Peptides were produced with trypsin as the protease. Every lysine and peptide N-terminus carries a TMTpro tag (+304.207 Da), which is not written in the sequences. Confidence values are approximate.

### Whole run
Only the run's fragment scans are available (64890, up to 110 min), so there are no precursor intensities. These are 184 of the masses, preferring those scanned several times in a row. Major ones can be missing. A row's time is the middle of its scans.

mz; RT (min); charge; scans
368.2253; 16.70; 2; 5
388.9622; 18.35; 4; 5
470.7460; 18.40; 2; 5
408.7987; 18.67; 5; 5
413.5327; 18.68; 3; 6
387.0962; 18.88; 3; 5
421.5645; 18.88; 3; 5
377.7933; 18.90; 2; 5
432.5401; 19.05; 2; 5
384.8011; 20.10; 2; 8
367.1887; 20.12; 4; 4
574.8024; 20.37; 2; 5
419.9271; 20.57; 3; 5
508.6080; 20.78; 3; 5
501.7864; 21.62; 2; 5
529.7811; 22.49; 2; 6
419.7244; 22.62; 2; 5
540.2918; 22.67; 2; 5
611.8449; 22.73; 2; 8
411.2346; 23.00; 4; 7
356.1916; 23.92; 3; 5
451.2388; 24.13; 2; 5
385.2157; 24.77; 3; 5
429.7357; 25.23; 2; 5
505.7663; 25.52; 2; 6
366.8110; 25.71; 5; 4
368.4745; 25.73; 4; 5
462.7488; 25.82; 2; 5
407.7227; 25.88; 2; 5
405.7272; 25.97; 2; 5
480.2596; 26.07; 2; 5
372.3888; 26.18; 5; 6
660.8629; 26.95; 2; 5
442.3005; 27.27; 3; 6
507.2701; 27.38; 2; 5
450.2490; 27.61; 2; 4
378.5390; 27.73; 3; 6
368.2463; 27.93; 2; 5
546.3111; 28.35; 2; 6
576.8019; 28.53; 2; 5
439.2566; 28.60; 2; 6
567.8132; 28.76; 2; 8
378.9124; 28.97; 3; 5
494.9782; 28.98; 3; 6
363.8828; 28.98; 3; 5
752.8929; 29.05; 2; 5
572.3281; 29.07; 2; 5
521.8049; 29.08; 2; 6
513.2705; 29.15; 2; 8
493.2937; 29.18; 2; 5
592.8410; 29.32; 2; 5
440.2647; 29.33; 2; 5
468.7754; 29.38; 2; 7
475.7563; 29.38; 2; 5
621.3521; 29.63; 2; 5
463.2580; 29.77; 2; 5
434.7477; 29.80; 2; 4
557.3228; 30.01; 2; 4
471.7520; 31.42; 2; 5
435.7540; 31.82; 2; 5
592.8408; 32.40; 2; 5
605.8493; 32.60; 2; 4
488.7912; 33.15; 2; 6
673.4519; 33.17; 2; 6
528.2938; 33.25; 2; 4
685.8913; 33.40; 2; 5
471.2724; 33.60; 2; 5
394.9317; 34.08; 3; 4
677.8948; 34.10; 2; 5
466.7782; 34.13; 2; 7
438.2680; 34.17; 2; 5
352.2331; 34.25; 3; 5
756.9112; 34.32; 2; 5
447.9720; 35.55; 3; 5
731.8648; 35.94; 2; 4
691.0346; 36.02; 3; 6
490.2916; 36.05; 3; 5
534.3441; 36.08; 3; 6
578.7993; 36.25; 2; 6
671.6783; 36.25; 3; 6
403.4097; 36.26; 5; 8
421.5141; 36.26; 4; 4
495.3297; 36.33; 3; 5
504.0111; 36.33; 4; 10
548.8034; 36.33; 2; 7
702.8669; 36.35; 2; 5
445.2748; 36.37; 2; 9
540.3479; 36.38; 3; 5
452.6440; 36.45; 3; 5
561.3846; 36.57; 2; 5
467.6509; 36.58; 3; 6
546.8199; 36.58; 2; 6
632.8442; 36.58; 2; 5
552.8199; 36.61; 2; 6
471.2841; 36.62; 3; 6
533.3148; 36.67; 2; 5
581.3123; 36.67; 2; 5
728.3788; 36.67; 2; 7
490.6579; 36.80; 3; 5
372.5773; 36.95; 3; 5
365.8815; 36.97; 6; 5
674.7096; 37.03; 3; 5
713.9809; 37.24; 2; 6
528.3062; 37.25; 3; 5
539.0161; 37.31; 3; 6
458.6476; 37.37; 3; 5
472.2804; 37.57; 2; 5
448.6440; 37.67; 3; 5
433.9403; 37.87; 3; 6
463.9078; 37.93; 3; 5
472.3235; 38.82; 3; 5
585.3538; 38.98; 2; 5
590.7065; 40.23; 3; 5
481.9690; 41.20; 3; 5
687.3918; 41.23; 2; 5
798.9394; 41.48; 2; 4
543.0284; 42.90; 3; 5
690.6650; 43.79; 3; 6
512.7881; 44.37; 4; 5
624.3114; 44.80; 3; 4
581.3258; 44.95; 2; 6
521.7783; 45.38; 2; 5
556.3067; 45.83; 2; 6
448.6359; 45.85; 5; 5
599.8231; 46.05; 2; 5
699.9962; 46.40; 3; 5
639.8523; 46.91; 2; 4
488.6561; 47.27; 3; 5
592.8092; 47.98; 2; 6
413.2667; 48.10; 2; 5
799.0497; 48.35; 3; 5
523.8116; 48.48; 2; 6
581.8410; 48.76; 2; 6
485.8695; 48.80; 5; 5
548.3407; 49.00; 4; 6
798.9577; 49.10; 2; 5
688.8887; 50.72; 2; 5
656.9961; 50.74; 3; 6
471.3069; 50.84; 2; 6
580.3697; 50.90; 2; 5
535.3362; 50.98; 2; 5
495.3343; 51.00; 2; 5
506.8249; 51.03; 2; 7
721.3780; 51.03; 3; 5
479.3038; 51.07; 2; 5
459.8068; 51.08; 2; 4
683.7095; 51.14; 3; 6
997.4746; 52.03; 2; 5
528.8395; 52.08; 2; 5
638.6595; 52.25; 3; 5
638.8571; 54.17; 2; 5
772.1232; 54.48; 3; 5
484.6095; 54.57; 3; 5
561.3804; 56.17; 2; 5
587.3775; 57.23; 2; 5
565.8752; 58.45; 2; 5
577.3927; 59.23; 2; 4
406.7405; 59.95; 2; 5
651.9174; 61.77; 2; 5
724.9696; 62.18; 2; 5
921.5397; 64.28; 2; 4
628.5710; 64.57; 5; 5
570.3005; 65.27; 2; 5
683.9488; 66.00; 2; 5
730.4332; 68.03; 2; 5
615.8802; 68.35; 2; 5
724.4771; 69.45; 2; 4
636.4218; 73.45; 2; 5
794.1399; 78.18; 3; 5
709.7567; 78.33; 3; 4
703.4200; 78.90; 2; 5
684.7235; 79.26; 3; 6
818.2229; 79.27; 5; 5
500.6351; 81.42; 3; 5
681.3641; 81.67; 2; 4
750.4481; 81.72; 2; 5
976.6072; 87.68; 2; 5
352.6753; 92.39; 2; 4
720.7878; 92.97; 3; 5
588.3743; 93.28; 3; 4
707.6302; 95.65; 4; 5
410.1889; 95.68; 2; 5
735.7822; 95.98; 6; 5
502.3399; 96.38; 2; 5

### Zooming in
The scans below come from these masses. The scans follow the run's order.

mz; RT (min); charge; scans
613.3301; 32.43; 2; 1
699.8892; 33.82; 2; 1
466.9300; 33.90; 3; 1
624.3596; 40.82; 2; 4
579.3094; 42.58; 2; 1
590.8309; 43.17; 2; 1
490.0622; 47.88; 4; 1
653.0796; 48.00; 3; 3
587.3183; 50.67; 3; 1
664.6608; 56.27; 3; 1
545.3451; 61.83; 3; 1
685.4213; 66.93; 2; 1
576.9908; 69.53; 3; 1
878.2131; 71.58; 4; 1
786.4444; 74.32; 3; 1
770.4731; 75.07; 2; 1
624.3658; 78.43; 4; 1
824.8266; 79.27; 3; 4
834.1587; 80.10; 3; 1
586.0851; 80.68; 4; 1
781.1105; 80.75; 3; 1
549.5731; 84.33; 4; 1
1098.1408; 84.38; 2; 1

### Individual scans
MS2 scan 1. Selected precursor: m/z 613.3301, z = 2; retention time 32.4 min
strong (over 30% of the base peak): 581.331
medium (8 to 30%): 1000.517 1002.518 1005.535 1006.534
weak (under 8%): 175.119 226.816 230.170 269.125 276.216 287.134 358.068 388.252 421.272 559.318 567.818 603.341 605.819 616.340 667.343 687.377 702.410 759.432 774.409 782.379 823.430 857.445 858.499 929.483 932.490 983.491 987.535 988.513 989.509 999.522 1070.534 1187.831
Top hit: M(ox)SAGVGVER (prob. 90%)
Fragment annotation: 175.119 = y1, 559.318 = y5, 616.340 = y6, 687.377 = y7, 774.409 = y8, 667.343 = b4, 823.430 = b6, 287.134 = y2-NH3, 603.341 = b4-CH4SO, 702.410 = b5-CH4SO, 759.432 = b6-CH4SO, 858.499 = b7-CH4SO, 987.535 = b8-CH4SO, 581.331 = parent-CH4SO++

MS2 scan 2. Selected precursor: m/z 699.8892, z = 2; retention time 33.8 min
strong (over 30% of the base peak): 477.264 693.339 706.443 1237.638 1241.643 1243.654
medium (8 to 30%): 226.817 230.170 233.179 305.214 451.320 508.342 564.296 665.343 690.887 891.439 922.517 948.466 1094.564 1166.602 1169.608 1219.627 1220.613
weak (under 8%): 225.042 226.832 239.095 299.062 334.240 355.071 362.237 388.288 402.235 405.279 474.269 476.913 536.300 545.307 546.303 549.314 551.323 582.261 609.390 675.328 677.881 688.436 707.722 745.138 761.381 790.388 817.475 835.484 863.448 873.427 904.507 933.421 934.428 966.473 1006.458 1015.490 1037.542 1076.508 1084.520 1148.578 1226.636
Top hit: GDSEPTGK (prob. 99%)
Fragment annotation: 451.320 = y1, 508.342 = y2, 609.390 = y3, 706.443 = y4, 835.484 = y5, 922.517 = y6, 1037.542 = y7, 362.237 = b1, 477.264 = b2, 564.296 = b3, 693.339 = b4, 790.388 = b5, 891.439 = b6, 948.466 = b7, 688.436 = y4-H2O, 817.475 = y5-H2O, 904.507 = y6-H2O, 675.328 = b4-H2O, 873.427 = b6-H2O, 334.240 = a1, 536.300 = a3, 665.343 = a4, 863.448 = a6, 690.887 = parent-H2O++, 305.214 = cleaved tag

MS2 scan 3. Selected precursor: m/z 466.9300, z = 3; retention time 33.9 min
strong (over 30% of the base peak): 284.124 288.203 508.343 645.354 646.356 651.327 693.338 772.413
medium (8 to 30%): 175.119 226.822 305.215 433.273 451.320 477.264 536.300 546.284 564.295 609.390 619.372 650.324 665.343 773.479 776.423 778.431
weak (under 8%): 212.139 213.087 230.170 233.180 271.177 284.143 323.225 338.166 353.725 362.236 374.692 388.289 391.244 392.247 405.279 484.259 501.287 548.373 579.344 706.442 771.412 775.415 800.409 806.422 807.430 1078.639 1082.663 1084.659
The same neutral mass as scan 2, in a different charge state and at about the same time. Shared peaks include that scan's b1, b2, b3, b4, y1, y2, y3 and y4.
Top hit: GDSEPTGK (prob. 99%)
Fragment annotation: 451.320 = y1, 508.343 = y2, 609.390 = y3, 706.442 = y4, 353.725 = y4++, 362.236 = b1, 477.264 = b2, 564.295 = b3, 693.338 = b4, 546.284 = b3-H2O, 536.300 = a3, 665.343 = a4, 305.215 = cleaved tag

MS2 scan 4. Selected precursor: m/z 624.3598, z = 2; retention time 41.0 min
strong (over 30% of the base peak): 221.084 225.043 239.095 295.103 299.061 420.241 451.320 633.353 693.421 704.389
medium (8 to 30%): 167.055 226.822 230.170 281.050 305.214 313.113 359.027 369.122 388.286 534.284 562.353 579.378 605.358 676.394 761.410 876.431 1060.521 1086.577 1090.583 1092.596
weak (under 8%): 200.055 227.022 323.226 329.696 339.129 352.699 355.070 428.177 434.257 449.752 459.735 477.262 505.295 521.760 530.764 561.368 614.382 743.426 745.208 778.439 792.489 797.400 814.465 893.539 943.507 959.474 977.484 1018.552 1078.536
Top hit: EAQAVRNR (prob. 35%); or something unlisted (prob. 65%)
Fragment annotation: 743.426 = y6, 814.465 = y7, 434.257 = b1, 505.295 = b2, 633.353 = b3, 704.389 = b4, 605.358 = a3, 676.394 = a4, 305.214 = cleaved tag

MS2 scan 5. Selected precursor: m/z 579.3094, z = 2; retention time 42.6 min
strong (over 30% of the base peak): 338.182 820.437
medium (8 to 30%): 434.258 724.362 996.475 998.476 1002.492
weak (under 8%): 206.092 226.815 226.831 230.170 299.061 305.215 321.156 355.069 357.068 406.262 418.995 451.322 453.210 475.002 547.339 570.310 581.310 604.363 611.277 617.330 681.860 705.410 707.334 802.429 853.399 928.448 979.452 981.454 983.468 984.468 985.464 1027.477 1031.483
Top hit: ELGTDYR (prob. 95%)
Fragment annotation: 338.182 = y2, 453.210 = y3, 611.277 = y5, 724.362 = y6, 434.258 = b1, 547.339 = b2, 604.363 = b3, 705.410 = b4, 820.437 = b5, 321.156 = y2-NH3, 707.334 = y6-NH3, 802.429 = b5-H2O, 406.262 = a1, 570.310 = parent-H2O++, 305.215 = cleaved tag

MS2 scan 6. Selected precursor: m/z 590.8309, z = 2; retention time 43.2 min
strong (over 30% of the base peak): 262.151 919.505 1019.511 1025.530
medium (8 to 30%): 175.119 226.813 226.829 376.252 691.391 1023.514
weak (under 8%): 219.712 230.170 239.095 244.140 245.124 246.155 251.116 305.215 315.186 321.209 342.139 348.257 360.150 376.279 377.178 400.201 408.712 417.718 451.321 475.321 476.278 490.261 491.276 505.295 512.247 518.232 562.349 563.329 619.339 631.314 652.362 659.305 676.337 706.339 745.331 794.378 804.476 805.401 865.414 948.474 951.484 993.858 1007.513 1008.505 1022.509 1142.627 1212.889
Top hit: AVSELDSR (prob. 90%)
Fragment annotation: 175.119 = y1, 262.151 = y2, 377.178 = y3, 490.261 = y4, 706.339 = y6, 805.401 = y7, 376.252 = b1, 475.321 = b2, 562.349 = b3, 691.391 = b4, 804.476 = b5, 919.505 = b6, 244.140 = y2-H2O, 245.124 = y2-NH3, 360.150 = y3-NH3, 348.257 = a1, 305.215 = cleaved tag

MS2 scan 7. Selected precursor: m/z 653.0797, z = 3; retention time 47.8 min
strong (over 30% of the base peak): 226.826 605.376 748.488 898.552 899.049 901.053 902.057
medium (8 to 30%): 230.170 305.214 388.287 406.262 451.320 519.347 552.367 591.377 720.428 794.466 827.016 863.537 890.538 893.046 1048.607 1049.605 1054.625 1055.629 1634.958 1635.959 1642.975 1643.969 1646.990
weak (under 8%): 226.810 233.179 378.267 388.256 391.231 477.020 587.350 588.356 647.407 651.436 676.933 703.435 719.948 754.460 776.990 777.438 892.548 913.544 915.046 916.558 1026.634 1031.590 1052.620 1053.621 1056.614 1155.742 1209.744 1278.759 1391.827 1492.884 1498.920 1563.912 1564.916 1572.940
Top hit: TLSNGKPVTK (prob. 99%)
Fragment annotation: 451.320 = y1, 552.367 = y2, 651.436 = y3, 748.488 = y4, 719.948 = y8++, 406.262 = b1, 519.347 = b2, 777.438 = b5, 1209.744 = b6, 605.376 = b6++, 703.435 = b8++, 378.267 = a1, 647.407 = parent-NH3+++, 305.214 = cleaved tag

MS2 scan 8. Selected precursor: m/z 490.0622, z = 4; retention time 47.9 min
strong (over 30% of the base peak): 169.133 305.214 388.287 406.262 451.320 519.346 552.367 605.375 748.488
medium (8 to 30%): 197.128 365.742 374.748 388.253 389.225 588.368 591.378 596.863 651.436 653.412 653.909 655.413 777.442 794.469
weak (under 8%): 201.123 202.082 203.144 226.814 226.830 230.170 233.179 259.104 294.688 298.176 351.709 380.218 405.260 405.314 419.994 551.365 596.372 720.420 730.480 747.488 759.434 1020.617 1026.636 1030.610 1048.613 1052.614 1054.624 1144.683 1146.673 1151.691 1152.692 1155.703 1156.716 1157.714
Same neutral mass as scan 7, at another charge and at about the same time. The peaks in common include that scan's b1, b2, b5, b6++, y1, y2, y3 and y4.
Top hit: TLSNGKPVTK (prob. 99%)
Fragment annotation: 451.320 = y1, 552.367 = y2, 651.436 = y3, 748.488 = y4, 374.748 = y4++, 406.262 = b1, 519.346 = b2, 720.420 = b4, 777.442 = b5, 605.375 = b6++, 730.480 = y4-H2O, 365.742 = y4-H2O++, 588.368 = b3-H2O, 759.434 = b5-H2O, 596.372 = b6-H2O++, 596.863 = b6-NH3++, 169.133 = int PV-CO, 197.128 = int PV, 201.123 = int LS, 202.082 = int SN, 259.104 = int SNG, 298.176 = int PVT, 305.214 = cleaved tag

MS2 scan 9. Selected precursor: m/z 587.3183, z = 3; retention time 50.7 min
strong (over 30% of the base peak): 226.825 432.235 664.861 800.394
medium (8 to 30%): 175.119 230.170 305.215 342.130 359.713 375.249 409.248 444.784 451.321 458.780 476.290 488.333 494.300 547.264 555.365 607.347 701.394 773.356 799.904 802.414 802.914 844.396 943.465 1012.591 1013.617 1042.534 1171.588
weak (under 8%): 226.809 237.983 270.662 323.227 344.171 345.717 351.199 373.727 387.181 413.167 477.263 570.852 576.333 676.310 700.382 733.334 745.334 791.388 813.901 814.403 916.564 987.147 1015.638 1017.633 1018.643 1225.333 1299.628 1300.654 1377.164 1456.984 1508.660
Top hit: RQEVVAPEDAWR (prob. 99%)
Fragment annotation: 175.119 = y1, 432.235 = y3, 547.264 = y4, 676.310 = y5, 773.356 = y6, 387.181 = y6++, 844.396 = y7, 943.465 = y8, 1042.534 = y9, 1171.588 = y10, 1299.628 = y11, 359.713 = b3++, 409.248 = b4++, 916.564 = b5, 458.780 = b5++, 494.300 = b6++, 607.347 = b8++, 664.861 = b9++, 700.382 = b10++, 344.171 = y2-NH3, 701.394 = b3-NH3, 351.199 = b3-NH3++, 342.130 = int PED, 413.167 = int APED, 305.215 = cleaved tag

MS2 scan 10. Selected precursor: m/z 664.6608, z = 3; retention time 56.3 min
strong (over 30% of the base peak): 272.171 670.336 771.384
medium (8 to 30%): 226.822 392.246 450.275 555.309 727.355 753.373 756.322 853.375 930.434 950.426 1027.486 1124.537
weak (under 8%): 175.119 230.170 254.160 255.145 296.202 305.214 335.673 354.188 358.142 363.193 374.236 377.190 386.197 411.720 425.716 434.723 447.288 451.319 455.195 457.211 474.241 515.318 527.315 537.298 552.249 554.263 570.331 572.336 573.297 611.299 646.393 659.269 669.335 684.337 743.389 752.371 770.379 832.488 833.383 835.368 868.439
Top hit: SYDTPPPPMEVSDPR (prob. 99%)
Fragment annotation: 175.119 = y1, 272.171 = y2, 573.297 = y5, 833.383 = y7, 930.434 = y8, 1027.486 = y9, 1124.537 = y10, 611.299 = y11++, 392.246 = b1, 555.309 = b2, 670.336 = b3, 771.384 = b4, 868.439 = b5, 254.160 = y2-H2O, 255.145 = y2-NH3, 684.337 = y6-H2O, 554.263 = y10-NH3++, 537.298 = b2-H2O, 753.373 = b4-H2O, 527.315 = a2, 743.389 = a4, 358.142 = int PME, 455.195 = int PPME, 457.211 = int PMEV, 552.249 = int PPPME, 659.269 = int PMEVSD, 305.214 = cleaved tag

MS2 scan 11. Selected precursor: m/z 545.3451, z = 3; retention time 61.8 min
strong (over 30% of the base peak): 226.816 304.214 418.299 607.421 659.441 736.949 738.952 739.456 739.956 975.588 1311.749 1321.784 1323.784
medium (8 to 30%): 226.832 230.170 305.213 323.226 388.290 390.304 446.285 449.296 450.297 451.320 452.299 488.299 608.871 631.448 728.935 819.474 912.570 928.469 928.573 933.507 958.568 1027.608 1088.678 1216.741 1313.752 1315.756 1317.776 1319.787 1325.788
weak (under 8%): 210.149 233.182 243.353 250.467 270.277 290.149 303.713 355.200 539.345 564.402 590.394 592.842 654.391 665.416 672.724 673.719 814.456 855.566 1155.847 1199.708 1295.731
Top hit: unknown

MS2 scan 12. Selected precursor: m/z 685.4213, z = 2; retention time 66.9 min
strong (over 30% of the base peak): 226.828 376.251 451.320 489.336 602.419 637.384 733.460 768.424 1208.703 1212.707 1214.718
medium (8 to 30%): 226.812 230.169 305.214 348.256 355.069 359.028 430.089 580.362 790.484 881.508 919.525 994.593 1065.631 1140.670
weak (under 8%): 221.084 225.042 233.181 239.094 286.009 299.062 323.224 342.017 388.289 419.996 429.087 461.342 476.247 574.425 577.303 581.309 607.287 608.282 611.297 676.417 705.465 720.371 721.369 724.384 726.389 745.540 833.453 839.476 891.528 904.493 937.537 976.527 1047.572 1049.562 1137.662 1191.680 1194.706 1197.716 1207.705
Top hit: ALLMGEK (prob. 99%)
Fragment annotation: 451.320 = y1, 580.362 = y2, 637.384 = y3, 768.424 = y4, 881.508 = y5, 994.593 = y6, 376.251 = b1, 489.336 = b2, 602.419 = b3, 733.460 = b4, 790.484 = b5, 919.525 = b6, 348.256 = a1, 461.342 = a2, 574.425 = a3, 705.465 = a4, 891.528 = a6, 676.417 = parent-H2O++, 305.214 = cleaved tag

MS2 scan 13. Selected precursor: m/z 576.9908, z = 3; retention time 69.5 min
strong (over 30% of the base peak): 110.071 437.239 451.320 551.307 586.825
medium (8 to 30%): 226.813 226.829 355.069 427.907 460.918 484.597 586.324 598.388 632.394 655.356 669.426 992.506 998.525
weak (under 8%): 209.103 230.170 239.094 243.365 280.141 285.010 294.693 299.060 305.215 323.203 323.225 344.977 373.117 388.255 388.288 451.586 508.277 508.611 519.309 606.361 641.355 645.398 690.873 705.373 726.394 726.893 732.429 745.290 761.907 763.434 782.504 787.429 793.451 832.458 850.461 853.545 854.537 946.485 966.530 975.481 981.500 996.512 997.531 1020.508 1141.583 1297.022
Top hit: VDLMSFSGHK (prob. 99%)
Fragment annotation: 451.320 = y1, 294.693 = y2++, 645.398 = y3, 323.203 = y3++, 732.429 = y4, 966.530 = y6, 519.309 = b2, 632.394 = b3, 763.434 = b4, 850.461 = b5, 997.531 = b6, 1141.583 = b8, 832.458 = b5-H2O, 110.071 = immonium H, 305.215 = cleaved tag

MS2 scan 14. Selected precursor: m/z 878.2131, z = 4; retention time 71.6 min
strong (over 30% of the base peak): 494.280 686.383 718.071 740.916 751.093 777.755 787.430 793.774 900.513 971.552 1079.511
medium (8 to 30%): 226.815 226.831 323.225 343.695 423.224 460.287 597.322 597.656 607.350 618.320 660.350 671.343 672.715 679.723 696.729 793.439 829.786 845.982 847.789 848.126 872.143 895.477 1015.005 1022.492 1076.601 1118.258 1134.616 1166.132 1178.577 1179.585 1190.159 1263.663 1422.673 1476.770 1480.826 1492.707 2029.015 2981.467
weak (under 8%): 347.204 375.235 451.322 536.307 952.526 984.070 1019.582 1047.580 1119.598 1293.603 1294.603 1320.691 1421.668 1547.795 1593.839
Top hit: EDRLDKDPPDLIAGADVGFEQGGEVTR isolated at M+2 (prob. 90%)
Fragment annotation: 375.235 = y3, 618.320 = y6, 1022.492 = y9, 1079.511 = y10, 1178.577 = y11, 1293.603 = y12, 1421.668 = y14, 1492.707 = y15, 1480.826 = b7, 740.916 = b7++, 494.280 = b7+++, 895.477 = b10++, 597.322 = b10+++, 672.715 = b12+++, 423.224 = int PPDL, 536.307 = int PPDLI, 597.656 = b10+++ M+1, 1179.585 = y11 M+1, 1294.603 = y12 M+1, 1422.673 = y14 M+1

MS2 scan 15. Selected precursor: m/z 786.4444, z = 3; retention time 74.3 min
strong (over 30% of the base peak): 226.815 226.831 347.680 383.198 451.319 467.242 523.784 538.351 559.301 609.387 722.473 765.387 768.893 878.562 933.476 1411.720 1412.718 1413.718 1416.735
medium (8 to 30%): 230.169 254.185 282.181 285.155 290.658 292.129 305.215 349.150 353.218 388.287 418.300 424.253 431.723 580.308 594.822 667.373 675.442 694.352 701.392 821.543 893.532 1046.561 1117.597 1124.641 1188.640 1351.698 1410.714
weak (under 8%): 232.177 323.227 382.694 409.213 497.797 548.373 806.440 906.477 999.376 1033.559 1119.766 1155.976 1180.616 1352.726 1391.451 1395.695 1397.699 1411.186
Top hit: AGM(ox)NAPAIAAYQGVLASK (prob. 99%)
Fragment annotation: 451.319 = y1, 538.351 = y2, 609.387 = y3, 722.473 = y4, 821.543 = y5, 878.562 = y6, 580.308 = b3, 694.352 = b4, 765.387 = b5, 933.476 = b7, 1046.561 = b8, 1117.597 = b9, 1188.640 = b10, 1351.698 = b11, 701.392 = b5-CH4SO, 1124.641 = b10-CH4SO, 282.181 = int PAI, 285.155 = int QGV, 349.150 = int YQG, 353.218 = int APAI, 424.253 = int PAIAA, 305.215 = cleaved tag

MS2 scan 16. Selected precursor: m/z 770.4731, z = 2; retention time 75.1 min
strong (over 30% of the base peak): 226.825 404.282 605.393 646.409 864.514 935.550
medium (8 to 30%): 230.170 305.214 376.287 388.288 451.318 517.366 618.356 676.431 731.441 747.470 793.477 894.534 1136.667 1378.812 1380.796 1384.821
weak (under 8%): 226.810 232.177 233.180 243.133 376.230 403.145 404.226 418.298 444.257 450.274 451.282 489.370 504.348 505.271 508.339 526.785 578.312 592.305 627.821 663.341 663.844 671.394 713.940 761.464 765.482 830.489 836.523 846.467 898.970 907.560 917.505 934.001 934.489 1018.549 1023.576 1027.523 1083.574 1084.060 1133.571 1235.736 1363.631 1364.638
Top hit: VLEFAAPGK (prob. 99%)
Fragment annotation: 451.318 = y1, 508.339 = y2, 605.393 = y3, 676.431 = y4, 747.470 = y5, 894.534 = y6, 1023.576 = y7, 1136.667 = y8, 404.282 = b1, 517.366 = b2, 646.409 = b3, 793.477 = b4, 864.514 = b5, 935.550 = b6, 376.287 = a1, 489.370 = a2, 765.482 = a4, 836.523 = a5, 907.560 = a6, 761.464 = parent-H2O++, 243.133 = int LE, 305.214 = cleaved tag

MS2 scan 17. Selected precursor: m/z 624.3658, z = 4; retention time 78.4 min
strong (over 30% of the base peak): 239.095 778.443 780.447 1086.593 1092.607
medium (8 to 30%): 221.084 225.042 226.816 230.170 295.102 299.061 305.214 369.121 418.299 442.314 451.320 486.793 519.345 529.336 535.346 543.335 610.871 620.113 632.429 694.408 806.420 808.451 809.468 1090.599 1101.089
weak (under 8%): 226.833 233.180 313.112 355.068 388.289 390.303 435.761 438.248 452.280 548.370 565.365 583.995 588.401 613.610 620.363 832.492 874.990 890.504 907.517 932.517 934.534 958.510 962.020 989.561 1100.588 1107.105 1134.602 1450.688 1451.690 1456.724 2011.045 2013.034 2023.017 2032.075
Top hit: ITLNMGVGEAIADKK with a sodium ion in place of a proton (+21.982 Da) (unlocalised) (prob. 90%)
Fragment annotation: 451.320 = y1, 442.314 = y2++, 535.346 = y4++, 809.468 = y10++, 874.990 = y11++, 418.299 = b1, 519.345 = b2, 632.429 = b3, 934.534 = b6, 694.408 = y7-NH3++, 390.303 = a1, 620.113 = parent-NH3++++, 305.214 = cleaved tag, 620.363 = parent-NH3++++ M+1

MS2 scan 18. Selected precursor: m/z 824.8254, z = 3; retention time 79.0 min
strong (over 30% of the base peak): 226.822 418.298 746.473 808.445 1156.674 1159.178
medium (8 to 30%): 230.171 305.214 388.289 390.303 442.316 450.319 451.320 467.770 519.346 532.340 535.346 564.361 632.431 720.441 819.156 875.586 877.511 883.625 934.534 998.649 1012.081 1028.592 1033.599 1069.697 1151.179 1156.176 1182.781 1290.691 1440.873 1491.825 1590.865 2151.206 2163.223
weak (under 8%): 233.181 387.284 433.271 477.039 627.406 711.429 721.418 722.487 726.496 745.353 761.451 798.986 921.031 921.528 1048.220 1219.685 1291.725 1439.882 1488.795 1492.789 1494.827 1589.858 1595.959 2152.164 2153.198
Compared with scan 17, the neutral mass is about 21.98 Da lighter. The peaks in common include that scan's b1, b2, b3, b6, y1, y2++ and y4++.
Top hit: ITLNMGVGEAIADKK (prob. 99%)
Fragment annotation: 451.320 = y1, 883.625 = y2, 442.316 = y2++, 998.649 = y3, 1069.697 = y4, 535.346 = y4++, 1182.781 = y5, 627.406 = y6++, 1439.882 = y8, 720.441 = y8++, 1595.959 = y10, 921.031 = y12++, 418.298 = b1, 519.346 = b2, 632.431 = b3, 746.473 = b4, 877.511 = b5, 934.534 = b6, 1033.599 = b7, 1219.685 = b9, 1290.691 = b10, 1589.858 = b13, 711.429 = y8-H2O++, 761.451 = y9-NH3++, 390.303 = a1, 819.156 = parent-NH3+++, 305.214 = cleaved tag, 921.528 = y12++ M+1, 1590.865 = b13 M+1

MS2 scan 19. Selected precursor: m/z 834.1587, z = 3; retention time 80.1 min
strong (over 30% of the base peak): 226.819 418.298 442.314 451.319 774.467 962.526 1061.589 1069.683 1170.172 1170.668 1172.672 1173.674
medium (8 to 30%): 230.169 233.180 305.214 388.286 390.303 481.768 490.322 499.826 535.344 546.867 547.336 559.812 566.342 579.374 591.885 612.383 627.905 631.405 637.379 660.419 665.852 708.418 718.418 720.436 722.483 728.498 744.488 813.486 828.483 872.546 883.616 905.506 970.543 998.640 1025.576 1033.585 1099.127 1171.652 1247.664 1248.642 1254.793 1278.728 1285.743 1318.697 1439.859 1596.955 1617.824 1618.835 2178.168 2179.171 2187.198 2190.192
Against scan 18, the neutral mass is about 28.00 Da heavier. Shared peaks include scan 18's y1, y2, y2++, y3, y4, y4++, y8 and y8++. Moved by the same mass: that scan's b2 to 547.336, b3 to 660.419, b4 to 774.467, b5 to 905.506, b6 to 962.526.
Top hit: IT(fo)LNMGVGEAIADKK (prob. 90%)
Fragment annotation: 451.319 = y1, 883.616 = y2, 442.314 = y2++, 998.640 = y3, 499.826 = y3++, 1069.683 = y4, 535.344 = y4++, 591.885 = y5++, 1439.859 = y8, 720.436 = y8++, 418.298 = b1, 547.336 = b2, 660.419 = b3, 774.467 = b4, 905.506 = b5, 962.526 = b6, 1061.589 = b7, 1247.664 = b9, 1318.697 = b10, 1617.824 = b13, 1025.576 = b14++, 1033.585 = y14-NH3++, 390.303 = a1, 828.483 = parent-NH3+++, 305.214 = cleaved tag

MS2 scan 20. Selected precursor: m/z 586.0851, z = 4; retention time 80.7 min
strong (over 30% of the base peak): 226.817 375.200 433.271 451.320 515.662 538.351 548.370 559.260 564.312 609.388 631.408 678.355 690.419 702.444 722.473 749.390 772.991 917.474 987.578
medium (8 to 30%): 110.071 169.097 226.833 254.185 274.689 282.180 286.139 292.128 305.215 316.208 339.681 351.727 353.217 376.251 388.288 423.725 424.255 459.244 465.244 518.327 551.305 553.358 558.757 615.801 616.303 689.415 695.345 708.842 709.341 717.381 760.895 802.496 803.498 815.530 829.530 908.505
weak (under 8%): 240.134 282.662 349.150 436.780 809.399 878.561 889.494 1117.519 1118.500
Relative to scan 15, the neutral mass is about 16.00 Da lighter. Recurring here: that scan's y1, y2, y3, y4 and y6. Shifted by that mass: that scan's b3 to 564.312, b4 to 678.355, b5 to 749.390, b7 to 917.474.
Top hit: AGMNAPAIAAYQGVLASK (prob. 99%)
Fragment annotation: 451.320 = y1, 538.351 = y2, 609.388 = y3, 722.473 = y4, 878.561 = y6, 376.251 = b1, 433.271 = b2, 564.312 = b3, 678.355 = b4, 749.390 = b5, 917.474 = b7, 240.134 = int APA, 282.180 = int PAI, 349.150 = int YQG, 353.217 = int APAI, 424.255 = int PAIAA, 305.215 = cleaved tag

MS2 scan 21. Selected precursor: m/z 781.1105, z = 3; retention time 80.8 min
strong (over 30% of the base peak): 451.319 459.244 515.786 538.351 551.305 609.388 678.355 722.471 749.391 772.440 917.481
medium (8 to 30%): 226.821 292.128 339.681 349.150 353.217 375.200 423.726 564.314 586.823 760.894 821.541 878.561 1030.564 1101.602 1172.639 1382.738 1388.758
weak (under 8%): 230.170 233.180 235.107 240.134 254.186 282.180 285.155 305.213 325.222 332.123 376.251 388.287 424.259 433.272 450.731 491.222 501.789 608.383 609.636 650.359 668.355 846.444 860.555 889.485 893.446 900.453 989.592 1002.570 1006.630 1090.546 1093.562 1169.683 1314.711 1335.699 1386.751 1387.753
Same neutral mass as scan 20, at another charge and at about the same time. Recurring here: that scan's b4, b5, b7, y1, y2, y3, y4 and y6.
Top hit: AGMNAPAIAAYQGVLASK (prob. 99%)
Fragment annotation: 451.319 = y1, 538.351 = y2, 609.388 = y3, 722.471 = y4, 821.541 = y5, 878.561 = y6, 1169.683 = y8, 376.251 = b1, 433.272 = b2, 564.314 = b3, 678.355 = b4, 749.391 = b5, 846.444 = b6, 917.481 = b7, 1030.564 = b8, 1101.602 = b9, 1172.639 = b10, 1335.699 = b11, 860.555 = y6-H2O, 989.592 = y7-NH3, 900.453 = b7-NH3, 650.359 = a4, 889.485 = a7, 1002.570 = a8, 235.107 = int AY, 240.134 = int APA, 282.180 = int PAI, 285.155 = int QGV, 292.128 = int YQ, 349.150 = int YQG, 353.217 = int APAI, 305.213 = cleaved tag

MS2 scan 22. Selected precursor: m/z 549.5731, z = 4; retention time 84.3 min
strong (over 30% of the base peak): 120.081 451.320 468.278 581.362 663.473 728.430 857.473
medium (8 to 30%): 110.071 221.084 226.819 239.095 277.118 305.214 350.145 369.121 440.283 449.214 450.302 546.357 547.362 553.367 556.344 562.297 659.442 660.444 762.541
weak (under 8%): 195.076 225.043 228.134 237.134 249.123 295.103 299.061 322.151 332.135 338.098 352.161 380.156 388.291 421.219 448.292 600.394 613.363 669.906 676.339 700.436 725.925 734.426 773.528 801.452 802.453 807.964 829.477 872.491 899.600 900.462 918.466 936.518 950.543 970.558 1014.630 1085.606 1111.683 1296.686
Top hit: YIFELNPDHVLVK (prob. 99%)
Fragment annotation: 451.320 = y1, 663.473 = y3, 762.541 = y4, 899.600 = y5, 450.302 = y5++, 1014.630 = y6, 1111.683 = y7, 556.344 = y7++, 613.363 = y8++, 669.906 = y9++, 734.426 = y10++, 807.964 = y11++, 468.278 = b1, 581.362 = b2, 728.430 = b3, 857.473 = b4, 970.558 = b5, 1296.686 = b8, 440.283 = a1, 553.367 = a2, 700.436 = a3, 829.477 = a4, 228.134 = int LN, 237.134 = int HV, 249.123 = int FE-CO, 277.118 = int FE, 350.145 = int PDH, 352.161 = int DHV, 449.214 = int PDHV, 562.297 = int PDHVL, 110.071 = immonium H, 120.081 = immonium F, 305.214 = cleaved tag

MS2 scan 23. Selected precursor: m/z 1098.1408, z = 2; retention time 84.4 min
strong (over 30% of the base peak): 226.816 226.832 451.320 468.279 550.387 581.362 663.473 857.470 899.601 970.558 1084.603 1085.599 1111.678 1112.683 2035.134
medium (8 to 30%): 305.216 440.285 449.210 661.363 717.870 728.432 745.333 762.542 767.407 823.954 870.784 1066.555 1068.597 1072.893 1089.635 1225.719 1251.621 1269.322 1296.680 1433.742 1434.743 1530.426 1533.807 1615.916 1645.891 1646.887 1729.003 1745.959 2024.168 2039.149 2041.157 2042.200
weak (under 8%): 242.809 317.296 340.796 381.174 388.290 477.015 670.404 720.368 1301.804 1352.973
Same neutral mass as scan 22, in a different charge state and at about the same time. The peaks in common include that scan's b4, b5, b8, y1, y3, y4, y5 and y7.
Top hit: YIFELNPDHVLVK (prob. 99%)
Fragment annotation: 451.320 = y1, 550.387 = y2, 663.473 = y3, 762.542 = y4, 899.601 = y5, 1111.678 = y7, 1225.719 = y8, 468.279 = b1, 581.362 = b2, 728.432 = b3, 857.470 = b4, 970.558 = b5, 1084.603 = b6, 1296.680 = b8, 1433.742 = b9, 1645.891 = b11, 440.285 = a1, 1089.635 = parent-NH3++, 661.363 = int PDHVLV, 305.216 = cleaved tag, 1085.599 = b6 M+1, 1112.683 = y7 M+1, 1646.887 = b11 M+1

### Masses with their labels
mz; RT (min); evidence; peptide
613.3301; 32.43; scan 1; M(ox)SAGVGVER
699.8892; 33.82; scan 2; GDSEPTGK
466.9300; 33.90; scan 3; GDSEPTGK
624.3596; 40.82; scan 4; EAQAVRNR (only a guess)
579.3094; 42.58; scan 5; ELGTDYR
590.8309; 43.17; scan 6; AVSELDSR
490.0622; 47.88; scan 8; TLSNGKPVTK
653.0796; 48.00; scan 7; TLSNGKPVTK
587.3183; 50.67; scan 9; RQEVVAPEDAWR
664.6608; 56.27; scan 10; SYDTPPPPMEVSDPR
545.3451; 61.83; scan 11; unknown
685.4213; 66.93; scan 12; ALLMGEK
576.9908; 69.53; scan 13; VDLMSFSGHK
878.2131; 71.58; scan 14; EDRLDKDPPDLIAGADVGFEQGGEVTR isolated at M+2
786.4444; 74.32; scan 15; AGM(ox)NAPAIAAYQGVLASK
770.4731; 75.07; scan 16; VLEFAAPGK
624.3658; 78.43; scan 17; ITLNMGVGEAIADKK and a sodium ion in place of a proton (+21.982 Da), position not fixed by the fragments
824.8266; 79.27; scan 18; ITLNMGVGEAIADKK
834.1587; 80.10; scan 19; IT(fo)LNMGVGEAIADKK
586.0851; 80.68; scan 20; AGMNAPAIAAYQGVLASK
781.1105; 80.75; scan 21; AGMNAPAIAAYQGVLASK
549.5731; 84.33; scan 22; YIFELNPDHVLVK
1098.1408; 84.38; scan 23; YIFELNPDHVLVK